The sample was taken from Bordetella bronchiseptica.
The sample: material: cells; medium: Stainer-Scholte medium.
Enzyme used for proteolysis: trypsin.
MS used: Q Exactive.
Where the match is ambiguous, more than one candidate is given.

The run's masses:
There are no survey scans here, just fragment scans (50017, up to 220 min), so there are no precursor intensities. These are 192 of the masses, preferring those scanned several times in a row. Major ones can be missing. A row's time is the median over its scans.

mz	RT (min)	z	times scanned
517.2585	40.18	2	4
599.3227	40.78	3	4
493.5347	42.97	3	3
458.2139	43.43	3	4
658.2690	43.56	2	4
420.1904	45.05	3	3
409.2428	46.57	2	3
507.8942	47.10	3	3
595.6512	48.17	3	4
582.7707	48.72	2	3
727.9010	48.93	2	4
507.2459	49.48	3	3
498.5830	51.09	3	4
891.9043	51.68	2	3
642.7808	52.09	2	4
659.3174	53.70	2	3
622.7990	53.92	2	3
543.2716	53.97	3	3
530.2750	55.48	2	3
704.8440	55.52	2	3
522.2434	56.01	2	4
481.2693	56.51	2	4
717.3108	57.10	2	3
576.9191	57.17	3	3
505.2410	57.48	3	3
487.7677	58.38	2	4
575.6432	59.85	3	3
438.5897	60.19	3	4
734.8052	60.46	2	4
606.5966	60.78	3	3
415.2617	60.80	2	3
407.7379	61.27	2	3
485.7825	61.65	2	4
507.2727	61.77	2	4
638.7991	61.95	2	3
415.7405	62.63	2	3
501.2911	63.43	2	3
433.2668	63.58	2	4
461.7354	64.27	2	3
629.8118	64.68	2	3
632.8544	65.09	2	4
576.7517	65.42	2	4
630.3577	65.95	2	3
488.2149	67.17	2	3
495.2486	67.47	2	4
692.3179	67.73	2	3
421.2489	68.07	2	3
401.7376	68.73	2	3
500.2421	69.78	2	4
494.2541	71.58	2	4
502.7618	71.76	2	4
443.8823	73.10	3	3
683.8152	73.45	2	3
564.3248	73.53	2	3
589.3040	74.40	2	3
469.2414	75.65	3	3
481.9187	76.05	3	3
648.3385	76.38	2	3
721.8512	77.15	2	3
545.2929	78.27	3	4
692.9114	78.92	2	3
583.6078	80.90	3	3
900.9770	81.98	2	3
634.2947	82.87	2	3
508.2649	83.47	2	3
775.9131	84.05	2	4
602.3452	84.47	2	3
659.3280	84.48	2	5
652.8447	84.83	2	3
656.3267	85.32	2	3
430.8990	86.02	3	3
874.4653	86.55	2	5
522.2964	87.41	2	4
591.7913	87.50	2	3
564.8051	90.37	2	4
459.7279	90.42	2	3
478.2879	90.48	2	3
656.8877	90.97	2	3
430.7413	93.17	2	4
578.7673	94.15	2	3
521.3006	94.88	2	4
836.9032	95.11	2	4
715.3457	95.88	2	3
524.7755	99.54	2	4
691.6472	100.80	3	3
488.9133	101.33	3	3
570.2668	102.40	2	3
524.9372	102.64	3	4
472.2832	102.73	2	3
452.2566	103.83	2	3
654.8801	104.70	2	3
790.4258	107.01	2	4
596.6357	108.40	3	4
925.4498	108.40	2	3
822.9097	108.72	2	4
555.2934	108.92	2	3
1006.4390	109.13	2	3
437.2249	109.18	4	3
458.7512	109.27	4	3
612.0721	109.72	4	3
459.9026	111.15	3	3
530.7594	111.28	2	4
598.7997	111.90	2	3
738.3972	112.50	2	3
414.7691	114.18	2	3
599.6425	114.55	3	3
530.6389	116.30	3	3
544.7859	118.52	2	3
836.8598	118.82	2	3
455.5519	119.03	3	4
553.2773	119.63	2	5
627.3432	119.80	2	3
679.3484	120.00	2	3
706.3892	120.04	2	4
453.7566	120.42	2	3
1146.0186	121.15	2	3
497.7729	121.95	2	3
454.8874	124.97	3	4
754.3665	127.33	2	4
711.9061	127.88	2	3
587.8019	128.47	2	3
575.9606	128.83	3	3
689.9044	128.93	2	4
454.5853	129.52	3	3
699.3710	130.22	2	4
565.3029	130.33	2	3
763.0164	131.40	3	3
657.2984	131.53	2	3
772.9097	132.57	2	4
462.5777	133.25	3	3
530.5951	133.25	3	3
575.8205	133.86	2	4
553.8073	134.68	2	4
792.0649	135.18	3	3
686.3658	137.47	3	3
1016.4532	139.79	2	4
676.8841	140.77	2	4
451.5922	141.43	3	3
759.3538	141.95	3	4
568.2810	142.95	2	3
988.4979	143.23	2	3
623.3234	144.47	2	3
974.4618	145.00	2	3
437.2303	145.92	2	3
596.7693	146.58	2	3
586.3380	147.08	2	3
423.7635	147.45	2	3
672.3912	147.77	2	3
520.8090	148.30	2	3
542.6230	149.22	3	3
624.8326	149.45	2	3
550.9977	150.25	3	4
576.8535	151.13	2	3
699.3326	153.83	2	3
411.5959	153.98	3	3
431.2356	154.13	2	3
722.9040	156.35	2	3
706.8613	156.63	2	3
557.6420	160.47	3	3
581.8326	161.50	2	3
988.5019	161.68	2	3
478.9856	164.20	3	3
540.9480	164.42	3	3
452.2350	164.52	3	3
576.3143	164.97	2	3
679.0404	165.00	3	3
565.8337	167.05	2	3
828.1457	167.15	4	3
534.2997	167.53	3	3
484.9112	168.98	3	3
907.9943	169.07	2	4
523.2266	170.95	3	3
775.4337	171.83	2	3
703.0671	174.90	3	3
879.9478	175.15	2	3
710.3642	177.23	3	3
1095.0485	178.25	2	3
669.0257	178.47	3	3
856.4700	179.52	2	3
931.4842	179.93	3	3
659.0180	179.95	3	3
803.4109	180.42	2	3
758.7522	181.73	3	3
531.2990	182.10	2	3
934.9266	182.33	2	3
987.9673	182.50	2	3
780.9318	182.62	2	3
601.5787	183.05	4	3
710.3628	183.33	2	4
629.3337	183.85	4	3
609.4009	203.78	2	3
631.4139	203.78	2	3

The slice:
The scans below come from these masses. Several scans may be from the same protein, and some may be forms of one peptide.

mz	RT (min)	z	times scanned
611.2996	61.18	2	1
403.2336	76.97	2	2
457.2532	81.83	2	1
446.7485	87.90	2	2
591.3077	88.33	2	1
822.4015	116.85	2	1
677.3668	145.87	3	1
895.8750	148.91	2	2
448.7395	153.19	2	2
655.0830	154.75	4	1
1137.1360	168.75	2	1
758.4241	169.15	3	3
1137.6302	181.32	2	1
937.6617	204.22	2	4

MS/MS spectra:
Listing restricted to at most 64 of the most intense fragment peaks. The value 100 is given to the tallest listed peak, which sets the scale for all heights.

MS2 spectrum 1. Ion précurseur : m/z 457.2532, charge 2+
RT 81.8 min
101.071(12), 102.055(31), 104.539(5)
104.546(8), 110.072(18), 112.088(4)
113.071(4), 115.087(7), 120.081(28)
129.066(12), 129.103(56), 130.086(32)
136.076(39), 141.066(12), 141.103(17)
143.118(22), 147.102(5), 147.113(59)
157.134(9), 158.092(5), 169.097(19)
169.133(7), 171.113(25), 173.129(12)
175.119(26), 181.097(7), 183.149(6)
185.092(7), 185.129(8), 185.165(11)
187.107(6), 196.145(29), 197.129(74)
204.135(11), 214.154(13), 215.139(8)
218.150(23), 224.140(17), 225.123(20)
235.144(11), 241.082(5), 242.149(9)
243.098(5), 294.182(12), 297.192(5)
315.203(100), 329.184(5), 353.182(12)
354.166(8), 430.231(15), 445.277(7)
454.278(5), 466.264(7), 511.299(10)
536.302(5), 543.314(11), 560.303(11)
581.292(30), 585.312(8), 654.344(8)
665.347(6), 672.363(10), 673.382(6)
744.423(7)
Peaks accounted for:
101.071 a1
102.055 immonium E
129.103 y1-H2O
130.086 y1-NH3
147.113 y1
214.154 a2
218.150 y2
224.140 b2-H2O
225.123 b2-NH3
242.149 b2
297.192 y3-H2O
315.203 y3
353.182 b3-H2O
354.166 b3-NH3
430.231 y4
466.264 b4-H2O
543.314 y5
581.292 b5-H2O
654.344 y6-H2O
672.363 y6
Hits:
* QLELDPAK - very strong, 99%
From: Thiolase (BB3364, A0A0H3LQV5)

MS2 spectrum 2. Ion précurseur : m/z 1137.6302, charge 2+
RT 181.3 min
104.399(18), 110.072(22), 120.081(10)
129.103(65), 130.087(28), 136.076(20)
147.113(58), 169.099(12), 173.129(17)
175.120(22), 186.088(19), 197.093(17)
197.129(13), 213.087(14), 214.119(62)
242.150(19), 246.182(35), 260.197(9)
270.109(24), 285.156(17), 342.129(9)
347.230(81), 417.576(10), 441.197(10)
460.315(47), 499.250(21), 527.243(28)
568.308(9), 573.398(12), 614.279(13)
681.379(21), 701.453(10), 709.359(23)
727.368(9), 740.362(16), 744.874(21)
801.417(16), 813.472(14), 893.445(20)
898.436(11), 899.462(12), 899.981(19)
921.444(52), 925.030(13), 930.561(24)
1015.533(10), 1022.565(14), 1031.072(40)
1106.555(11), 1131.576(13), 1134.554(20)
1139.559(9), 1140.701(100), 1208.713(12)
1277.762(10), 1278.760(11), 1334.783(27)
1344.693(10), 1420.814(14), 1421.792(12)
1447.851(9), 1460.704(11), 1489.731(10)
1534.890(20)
Peaks accounted for:
110.072 immonium H
129.103 y1-H2O
130.087 y1-NH3
147.113 y1
197.093 b2-NH3
213.087 int PN[+0.9840]
214.119 b2
242.150 int IGA
246.182 y2
270.109 int PN[+0.9840]G
347.230 y3
460.315 y4
527.243 int PN[+0.9840]GSGI
573.398 y5
701.453 y7
740.362 b8
899.462 b20-NH3 2+
925.030 y20 2+
930.561 y10
1022.565 y22-NH3 2+
1031.072 y22 2+
1106.555 a12
1134.554 b12
1140.701 y12
1277.762 y13
1278.760 y13 isotope
1334.783 y14
1344.693 b14
1447.851 y15
1534.890 y16
Hits:
* VNPN[+0.9840]GSGISLGHPIGATGAIITVK - strong, 95%
From: Thiolase (BB3364, A0A0H3LQV5)

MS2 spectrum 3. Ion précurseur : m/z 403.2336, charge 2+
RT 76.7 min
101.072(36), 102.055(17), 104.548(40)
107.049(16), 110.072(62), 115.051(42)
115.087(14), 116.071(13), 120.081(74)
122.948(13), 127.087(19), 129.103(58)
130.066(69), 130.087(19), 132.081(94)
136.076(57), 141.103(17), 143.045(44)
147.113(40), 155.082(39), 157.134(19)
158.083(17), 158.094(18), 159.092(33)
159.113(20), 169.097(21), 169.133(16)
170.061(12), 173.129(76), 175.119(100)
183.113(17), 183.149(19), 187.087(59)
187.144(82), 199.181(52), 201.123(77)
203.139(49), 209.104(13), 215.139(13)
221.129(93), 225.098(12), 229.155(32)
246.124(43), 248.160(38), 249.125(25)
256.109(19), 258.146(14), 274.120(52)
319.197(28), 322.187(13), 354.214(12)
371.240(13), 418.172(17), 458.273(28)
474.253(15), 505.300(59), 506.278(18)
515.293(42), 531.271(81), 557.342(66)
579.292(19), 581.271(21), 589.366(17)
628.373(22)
Peaks accounted for:
120.081 immonium F
158.094 y1-NH3
175.119 y1
221.129 a2
249.125 b2
354.214 y3-NH3
371.240 y3
458.273 y4
557.342 y5
Hits:
* TFVSPVR - moderate, 75%
From: CoA-transferase family III protein (L490_4401, A0ABR4RM51), if the peptide is right

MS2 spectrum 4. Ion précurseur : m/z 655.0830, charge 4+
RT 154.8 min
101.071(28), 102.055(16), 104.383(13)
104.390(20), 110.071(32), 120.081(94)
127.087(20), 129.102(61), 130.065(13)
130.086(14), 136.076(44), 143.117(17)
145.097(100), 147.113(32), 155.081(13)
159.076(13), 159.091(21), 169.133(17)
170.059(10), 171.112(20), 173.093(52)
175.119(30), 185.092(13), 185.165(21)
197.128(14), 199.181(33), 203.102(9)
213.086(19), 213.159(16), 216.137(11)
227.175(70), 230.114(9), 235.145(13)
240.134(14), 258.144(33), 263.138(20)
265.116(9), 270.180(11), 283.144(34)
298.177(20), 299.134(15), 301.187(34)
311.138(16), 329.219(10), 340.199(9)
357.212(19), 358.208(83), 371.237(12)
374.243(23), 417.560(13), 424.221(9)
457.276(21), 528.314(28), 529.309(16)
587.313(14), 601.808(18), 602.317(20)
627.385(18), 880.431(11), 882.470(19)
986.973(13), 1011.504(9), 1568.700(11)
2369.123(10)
Peaks accounted for: none made
Hits: unidentified

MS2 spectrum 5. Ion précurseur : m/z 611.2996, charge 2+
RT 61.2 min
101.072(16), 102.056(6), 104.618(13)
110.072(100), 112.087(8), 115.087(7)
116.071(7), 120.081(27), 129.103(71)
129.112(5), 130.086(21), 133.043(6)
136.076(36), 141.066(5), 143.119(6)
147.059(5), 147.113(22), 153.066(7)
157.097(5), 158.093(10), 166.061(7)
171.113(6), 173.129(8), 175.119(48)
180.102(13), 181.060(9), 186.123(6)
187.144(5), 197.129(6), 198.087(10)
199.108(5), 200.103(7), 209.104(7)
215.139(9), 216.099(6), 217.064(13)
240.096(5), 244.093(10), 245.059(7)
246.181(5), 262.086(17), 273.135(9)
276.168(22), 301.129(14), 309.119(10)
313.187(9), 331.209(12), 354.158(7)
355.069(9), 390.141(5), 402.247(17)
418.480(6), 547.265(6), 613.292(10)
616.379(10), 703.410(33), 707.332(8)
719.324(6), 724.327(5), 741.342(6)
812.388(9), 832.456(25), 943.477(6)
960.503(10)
Peaks accounted for:
101.072 immonium Q
102.056 immonium E
112.087 immonium R-NH3
129.112 immonium R
158.093 y1-NH3
175.119 y1
198.087 b2-CH4SO
245.059 b2-NH3
262.086 b2
331.209 y3
390.141 b3
402.247 y4
616.379 y6
703.410 y7
832.456 y8
943.477 y9-NH3
960.503 y9
Hits:
* M[+15.9949]NQESTLAGVR - very strong, 99%
From: CoA-transferase family III protein (L490_4401, A0ABR4RM51)

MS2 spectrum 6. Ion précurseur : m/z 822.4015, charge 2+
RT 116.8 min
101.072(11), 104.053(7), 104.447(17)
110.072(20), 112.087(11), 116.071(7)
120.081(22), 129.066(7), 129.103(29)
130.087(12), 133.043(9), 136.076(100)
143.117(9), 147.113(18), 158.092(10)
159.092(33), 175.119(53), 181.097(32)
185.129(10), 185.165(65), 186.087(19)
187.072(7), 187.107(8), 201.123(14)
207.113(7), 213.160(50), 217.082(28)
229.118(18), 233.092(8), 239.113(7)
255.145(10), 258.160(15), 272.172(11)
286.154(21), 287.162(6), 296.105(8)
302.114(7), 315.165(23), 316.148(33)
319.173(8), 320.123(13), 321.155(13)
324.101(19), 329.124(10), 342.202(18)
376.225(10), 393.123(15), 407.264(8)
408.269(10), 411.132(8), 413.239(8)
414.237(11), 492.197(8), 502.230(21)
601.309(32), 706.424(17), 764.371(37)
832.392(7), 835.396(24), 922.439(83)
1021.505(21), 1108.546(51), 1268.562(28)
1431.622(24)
Peaks accounted for:
101.072 immonium Q
112.087 immonium R-NH3
133.043 immonium C(cam)
136.076 immonium Y
158.092 y1-NH3
175.119 y1
185.165 a2
186.087 int GQ
187.107 int SV
213.160 b2
255.145 y2-NH3
272.172 y2
296.105 int YC[+57.0215]-CO
324.101 int YC[+57.0215]
376.225 b3
393.123 int YC[+57.0215]S-H2O
411.132 int YC[+57.0215]S
601.309 y6
764.371 y7
835.396 y8
922.439 y9
1021.505 y10
1108.546 y11
1268.562 y12
1431.622 y13
Hits:
* LVYC[+57.0215]SVSAYGQSGPR - strong, 90%
From: CoA-transferase family III protein (L490_4401, A0ABR4RM51)

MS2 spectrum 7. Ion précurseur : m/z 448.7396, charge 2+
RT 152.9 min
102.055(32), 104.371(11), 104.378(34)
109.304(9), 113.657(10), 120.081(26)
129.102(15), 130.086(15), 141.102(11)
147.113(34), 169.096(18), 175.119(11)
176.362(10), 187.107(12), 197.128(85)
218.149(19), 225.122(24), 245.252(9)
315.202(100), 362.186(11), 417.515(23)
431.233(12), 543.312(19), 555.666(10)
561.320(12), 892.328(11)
Relative to scan 1, the neutral mass is about 17.03 Da lighter. The peaks in common include scan 1's y1, y2, y3 and y5. Shifted by that mass: that scan's b2 to 225.122.
Peaks accounted for:
102.055 immonium E
129.102 y1-H2O
130.086 y1-NH3
141.102 int PA-CO
147.113 y1
169.096 int PA
197.128 a2
218.149 y2
225.122 b2
315.202 y3
543.312 y5
Hits:
* [-17.0265]-QLELDPAK - very strong, 99%
From: Thiolase (BB3364, A0A0H3LQV5)

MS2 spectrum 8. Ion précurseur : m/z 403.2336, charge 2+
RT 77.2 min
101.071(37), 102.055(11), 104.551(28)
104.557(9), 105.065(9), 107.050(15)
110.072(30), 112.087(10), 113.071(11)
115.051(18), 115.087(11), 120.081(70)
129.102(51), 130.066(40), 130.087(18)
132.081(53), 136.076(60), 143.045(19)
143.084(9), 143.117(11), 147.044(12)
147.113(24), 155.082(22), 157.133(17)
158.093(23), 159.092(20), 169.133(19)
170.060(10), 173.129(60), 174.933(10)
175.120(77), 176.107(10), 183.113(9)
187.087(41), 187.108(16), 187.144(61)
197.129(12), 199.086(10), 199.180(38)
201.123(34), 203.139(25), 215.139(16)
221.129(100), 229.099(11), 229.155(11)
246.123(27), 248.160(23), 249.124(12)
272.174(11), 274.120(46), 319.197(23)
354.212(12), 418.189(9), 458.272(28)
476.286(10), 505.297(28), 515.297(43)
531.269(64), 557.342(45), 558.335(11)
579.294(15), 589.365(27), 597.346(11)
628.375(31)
Peaks accounted for:
112.087 immonium R-NH3
120.081 immonium F
158.093 y1-NH3
175.120 y1
221.129 a2
249.124 b2
354.212 y3-NH3
458.272 y4
557.342 y5
Hits:
* TFVSPVR - weak, 55%
From: CoA-transferase family III protein (L490_4401, A0ABR4RM51), if the peptide is right

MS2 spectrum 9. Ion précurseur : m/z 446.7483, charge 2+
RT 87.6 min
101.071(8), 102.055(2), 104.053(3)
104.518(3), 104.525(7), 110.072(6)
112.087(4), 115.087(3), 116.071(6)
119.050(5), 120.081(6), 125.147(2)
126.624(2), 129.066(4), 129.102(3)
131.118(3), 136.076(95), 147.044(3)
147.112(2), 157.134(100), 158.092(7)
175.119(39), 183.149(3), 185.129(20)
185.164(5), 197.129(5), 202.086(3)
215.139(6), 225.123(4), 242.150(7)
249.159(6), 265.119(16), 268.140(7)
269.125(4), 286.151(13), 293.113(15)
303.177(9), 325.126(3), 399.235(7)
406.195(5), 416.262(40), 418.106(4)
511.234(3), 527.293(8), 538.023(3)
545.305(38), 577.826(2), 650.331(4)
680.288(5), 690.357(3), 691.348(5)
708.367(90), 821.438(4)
Peaks accounted for:
101.071 immonium Q
102.055 immonium E
112.087 immonium R-NH3
136.076 immonium Y
157.134 a2
158.092 y1-NH3
175.119 y1
185.129 b2
242.150 int LQ
265.119 int YE-CO
286.151 y2-NH3
293.113 int YE
303.177 y2
399.235 y3-NH3
406.195 int LYE
416.262 y3
527.293 y4-H2O
545.305 y4
690.357 y5-H2O
708.367 y5
Hits:
* ALYELQR - very strong, 99%
From: Thiolase (BB3364, A0A0H3LQV5)

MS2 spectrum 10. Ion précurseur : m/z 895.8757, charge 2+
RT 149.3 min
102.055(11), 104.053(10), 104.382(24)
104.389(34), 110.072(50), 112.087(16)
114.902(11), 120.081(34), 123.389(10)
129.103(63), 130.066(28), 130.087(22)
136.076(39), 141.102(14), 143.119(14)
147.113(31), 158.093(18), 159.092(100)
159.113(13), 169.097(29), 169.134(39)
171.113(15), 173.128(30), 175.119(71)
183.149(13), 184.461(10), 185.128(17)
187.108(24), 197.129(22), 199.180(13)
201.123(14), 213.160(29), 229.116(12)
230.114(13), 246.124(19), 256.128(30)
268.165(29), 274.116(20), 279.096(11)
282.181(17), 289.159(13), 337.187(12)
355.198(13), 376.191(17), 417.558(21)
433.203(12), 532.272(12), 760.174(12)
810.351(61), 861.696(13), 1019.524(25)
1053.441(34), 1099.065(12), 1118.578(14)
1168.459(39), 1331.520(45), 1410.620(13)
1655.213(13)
Peaks accounted for: none made
Hits: no peptide assigned

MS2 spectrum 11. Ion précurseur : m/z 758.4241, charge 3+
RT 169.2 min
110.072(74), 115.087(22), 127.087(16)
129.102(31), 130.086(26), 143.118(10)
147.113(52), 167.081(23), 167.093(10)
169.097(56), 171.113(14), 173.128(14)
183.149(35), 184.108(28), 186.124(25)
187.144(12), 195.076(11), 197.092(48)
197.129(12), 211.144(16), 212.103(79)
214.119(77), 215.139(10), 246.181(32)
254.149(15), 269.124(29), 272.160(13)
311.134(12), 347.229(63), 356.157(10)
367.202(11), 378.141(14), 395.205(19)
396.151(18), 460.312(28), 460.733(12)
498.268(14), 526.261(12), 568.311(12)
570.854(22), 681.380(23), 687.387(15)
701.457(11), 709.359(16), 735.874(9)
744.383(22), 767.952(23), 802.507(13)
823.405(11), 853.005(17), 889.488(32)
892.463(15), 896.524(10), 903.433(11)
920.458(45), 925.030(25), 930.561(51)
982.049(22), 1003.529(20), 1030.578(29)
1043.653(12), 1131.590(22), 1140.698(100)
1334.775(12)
Compared with scan 2, this peptide measures about 1.00 Da lighter. Recurring here: that scan's y2, y3, y4, y7, y10, y12, y14 and y20 2+. Shifted by that mass, divided by the ion's charge: that scan's y22 2+ to 1030.578.
Peaks accounted for:
110.072 immonium H
129.102 y1-H2O
130.086 y1-NH3
143.118 int GI-CO
147.113 y1
171.113 int GI
183.149 int PI-CO
184.108 int NP-CO
186.124 a2
187.144 int IT-CO
197.092 b2-NH3
197.129 int IT-H2O
211.144 int PI
212.103 int NP
214.119 b2
215.139 int IT
246.181 y2
269.124 int PNG
347.229 y3
356.157 int PNGS
395.205 int SLGH
460.312 y4
526.261 int PNGSGI
570.854 y12 2+
687.387 y22 3+
701.457 y7
767.952 y16 2+
802.507 y8
853.005 y18 2+
896.524 y19 2+
925.030 y20 2+
930.561 y10
982.049 y21 2+
1030.578 y22 2+
1043.653 y11
1140.698 y12
1334.775 y14
Hits:
* VNPNGSGISLGHPIGATGAIITVK - very strong, 99%
From: Thiolase (BB3364, A0A0H3LQV5)

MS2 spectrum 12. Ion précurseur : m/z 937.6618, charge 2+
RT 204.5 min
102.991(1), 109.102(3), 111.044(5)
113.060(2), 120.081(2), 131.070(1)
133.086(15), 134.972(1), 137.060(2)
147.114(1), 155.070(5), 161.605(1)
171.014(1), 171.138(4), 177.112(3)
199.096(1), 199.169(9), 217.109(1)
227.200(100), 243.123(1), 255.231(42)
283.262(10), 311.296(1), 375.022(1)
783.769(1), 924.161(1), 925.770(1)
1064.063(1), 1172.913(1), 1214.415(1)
Peaks accounted for: none made
Hits: unassigned

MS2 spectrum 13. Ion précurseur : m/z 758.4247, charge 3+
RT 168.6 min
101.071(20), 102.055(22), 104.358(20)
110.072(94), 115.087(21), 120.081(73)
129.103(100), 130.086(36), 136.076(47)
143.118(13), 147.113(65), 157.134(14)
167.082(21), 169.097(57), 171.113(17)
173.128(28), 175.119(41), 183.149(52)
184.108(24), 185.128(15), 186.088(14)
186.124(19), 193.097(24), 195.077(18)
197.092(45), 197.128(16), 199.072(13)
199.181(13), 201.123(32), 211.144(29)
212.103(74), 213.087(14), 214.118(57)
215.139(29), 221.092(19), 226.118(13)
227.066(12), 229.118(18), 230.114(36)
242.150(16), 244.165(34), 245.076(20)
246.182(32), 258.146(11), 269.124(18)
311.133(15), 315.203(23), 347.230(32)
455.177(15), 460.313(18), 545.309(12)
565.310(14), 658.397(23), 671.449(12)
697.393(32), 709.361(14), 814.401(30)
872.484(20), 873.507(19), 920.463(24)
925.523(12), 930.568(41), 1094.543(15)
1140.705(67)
Same precursor as scan 11. The peaks in common include scan 11's b2, y1, y2, y3, y4, y10 and y12.
Peaks accounted for:
110.072 immonium H
129.103 y1-H2O
130.086 y1-NH3
147.113 y1
186.124 a2
197.092 b2-NH3
212.103 int GAT-H2O
214.118 b2
230.114 int GAT
242.150 int IGA
246.182 y2
258.146 int SGI
269.124 int PNG
347.230 y3
460.313 y4
930.568 y10
1140.705 y12
Hits:
* VNPNGSGISLGHPIGATGAIITVK - strong, 90%
From: Thiolase (BB3364, A0A0H3LQV5)

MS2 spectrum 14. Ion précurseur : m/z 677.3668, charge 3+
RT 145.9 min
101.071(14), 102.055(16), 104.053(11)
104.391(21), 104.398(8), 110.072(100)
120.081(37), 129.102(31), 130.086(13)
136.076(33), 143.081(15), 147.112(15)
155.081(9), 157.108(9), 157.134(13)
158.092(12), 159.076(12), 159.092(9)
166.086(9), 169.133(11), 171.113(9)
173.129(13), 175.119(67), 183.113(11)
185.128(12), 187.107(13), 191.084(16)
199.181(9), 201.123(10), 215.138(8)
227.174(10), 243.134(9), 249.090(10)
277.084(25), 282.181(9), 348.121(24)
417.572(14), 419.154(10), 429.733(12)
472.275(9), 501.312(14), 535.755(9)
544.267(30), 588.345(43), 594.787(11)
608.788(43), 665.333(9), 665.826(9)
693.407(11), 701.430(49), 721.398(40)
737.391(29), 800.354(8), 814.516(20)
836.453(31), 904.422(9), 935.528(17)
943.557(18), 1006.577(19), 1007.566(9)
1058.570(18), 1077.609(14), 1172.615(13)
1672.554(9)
Peaks accounted for:
102.055 immonium E
110.072 immonium H
143.081 int AA
157.108 y1-H2O
157.134 int AL-CO
158.092 y1-NH3
159.076 int SA
171.113 int LG
173.129 int LS-CO
175.119 y1
183.113 int LS-H2O
185.128 int AL
199.181 int IL-CO
201.123 int LS
215.138 int EI-CO
227.174 int IL
243.134 int EI
282.181 int PAL
429.733 b8 2+
501.312 y5
535.755 b10-NH3 2+
544.267 b10 2+
588.345 y6
608.788 b11 2+
665.333 b12 2+
693.407 a7
701.430 y7
721.398 b7
814.516 y8
943.557 y9
1172.615 y11
Hits:
* RPPALGEHNDEILSALAAR - very strong, 99%
From: CoA-transferase family III protein (L490_4401, A0ABR4RM51)

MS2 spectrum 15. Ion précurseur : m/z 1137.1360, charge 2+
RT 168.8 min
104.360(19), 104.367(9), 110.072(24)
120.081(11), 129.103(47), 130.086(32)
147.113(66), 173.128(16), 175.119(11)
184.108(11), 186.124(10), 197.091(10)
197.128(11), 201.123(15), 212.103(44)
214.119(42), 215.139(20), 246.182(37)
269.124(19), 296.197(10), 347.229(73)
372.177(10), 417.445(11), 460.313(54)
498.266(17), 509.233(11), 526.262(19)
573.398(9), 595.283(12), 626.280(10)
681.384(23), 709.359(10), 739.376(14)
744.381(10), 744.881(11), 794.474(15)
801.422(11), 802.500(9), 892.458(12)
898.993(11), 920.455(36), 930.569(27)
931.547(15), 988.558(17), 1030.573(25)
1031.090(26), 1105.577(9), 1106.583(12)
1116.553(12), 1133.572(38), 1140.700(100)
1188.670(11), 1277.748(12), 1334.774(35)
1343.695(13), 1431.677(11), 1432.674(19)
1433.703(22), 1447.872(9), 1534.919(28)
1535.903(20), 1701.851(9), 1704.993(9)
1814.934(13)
The same neutral mass as scan 13, in a different charge state and at about the same time. Shared peaks include that scan's b2, y1, y2, y3, y4, y10 and y12.
Peaks accounted for:
110.072 immonium H
129.103 y1-H2O
130.086 y1-NH3
147.113 y1
173.128 int IS-CO
184.108 int NP-CO
186.124 a2
197.091 b2-NH3
197.128 int IT-H2O
201.123 int IS
212.103 int NP
214.119 b2
215.139 int IT
246.182 y2
269.124 int PNG
347.229 y3
460.313 y4
526.262 int PNGSGI
573.398 y5
626.280 b7
739.376 b8
802.500 y8
930.569 y10
1030.573 y22 2+
1105.577 a12
1106.583 a12 isotope
1116.553 b12-NH3
1133.572 b12
1140.700 y12
1277.748 y13
1334.774 y14
1343.695 b14
1447.872 y15
1534.919 y16
1704.993 y18
Hits:
* VNPNGSGISLGHPIGATGAIITVK - very strong, 99%
From: Thiolase (BB3364, A0A0H3LQV5)

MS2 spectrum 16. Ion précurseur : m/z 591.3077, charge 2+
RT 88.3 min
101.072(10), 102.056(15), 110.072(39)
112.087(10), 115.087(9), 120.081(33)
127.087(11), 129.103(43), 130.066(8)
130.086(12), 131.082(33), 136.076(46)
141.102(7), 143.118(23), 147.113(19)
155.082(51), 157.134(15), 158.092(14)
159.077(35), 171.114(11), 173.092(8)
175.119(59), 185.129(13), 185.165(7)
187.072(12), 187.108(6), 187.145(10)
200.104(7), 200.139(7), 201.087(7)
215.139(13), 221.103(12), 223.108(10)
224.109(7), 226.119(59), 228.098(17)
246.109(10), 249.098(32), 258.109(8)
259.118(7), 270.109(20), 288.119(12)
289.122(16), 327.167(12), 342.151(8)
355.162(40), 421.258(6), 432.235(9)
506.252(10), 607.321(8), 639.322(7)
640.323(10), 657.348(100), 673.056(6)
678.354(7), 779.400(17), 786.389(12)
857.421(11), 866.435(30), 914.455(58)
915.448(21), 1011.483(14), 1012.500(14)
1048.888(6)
Peaks accounted for:
101.072 immonium Q
102.056 immonium E
112.087 immonium R-NH3
143.118 a2
158.092 y1-NH3
171.114 b2
175.119 y1
226.119 int APG
258.109 int GAE
355.162 int EPQ
432.235 y3
506.252 y9 2+
640.323 y5-NH3
657.348 y5
786.389 y6
857.421 y7
914.455 y8
1011.483 y9
Hits:
* VAPGAEPQAWR - very strong, 99%
From: Histidine triad domain protein (L490_5072, A0ABR4RF17)
Probable co-eluting peptide: SASASTAADFVR [z=2] - b2 159.077, b3 246.109, y3 421.258, y5 607.321, y6 678.354, y7 779.400, y8 866.435

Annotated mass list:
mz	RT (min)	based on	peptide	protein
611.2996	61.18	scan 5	M[+15.9949]NQESTLAGVR	CoA-transferase family III protein (A0ABR4RM51)
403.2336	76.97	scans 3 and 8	TFVSPVR (uncertain)	CoA-transferase family III protein (A0ABR4RM51), if the peptide is right
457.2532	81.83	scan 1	QLELDPAK	Thiolase (A0A0H3LQV5)
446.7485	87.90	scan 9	ALYELQR	Thiolase (A0A0H3LQV5)
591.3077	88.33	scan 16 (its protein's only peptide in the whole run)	VAPGAEPQAWR	Histidine triad domain protein (A0ABR4RF17) (rests on one peptide)
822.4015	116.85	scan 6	LVYC[+57.0215]SVSAYGQSGPR	CoA-transferase family III protein (A0ABR4RM51)
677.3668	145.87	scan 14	RPPALGEHNDEILSALAAR	CoA-transferase family III protein (A0ABR4RM51)
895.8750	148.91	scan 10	no label	-
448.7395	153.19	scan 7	[-17.0265]-QLELDPAK	Thiolase (A0A0H3LQV5)
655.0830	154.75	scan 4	no label	-
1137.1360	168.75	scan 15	VNPNGSGISLGHPIGATGAIITVK	Thiolase (A0A0H3LQV5)
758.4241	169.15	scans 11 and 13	VNPNGSGISLGHPIGATGAIITVK	Thiolase (A0A0H3LQV5)
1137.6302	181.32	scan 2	VNPN[+0.9840]GSGISLGHPIGATGAIITVK	Thiolase (A0A0H3LQV5)
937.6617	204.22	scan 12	no label	-

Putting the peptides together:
- Scans 1, 2, 7, 9, 11, 13 and 15: 3 peptides of Thiolase (BB3364, A0A0H3LQV5). These scans cover residues 338-376 of its 401 residues.
- Scans 5, 6 and 14: 3 peptides of CoA-transferase family III protein (L490_4401, A0ABR4RM51). These scans cover residues 1-11, 120-134 and 365-383 of its 386 residues. Scans 3 and 8 may belong here too.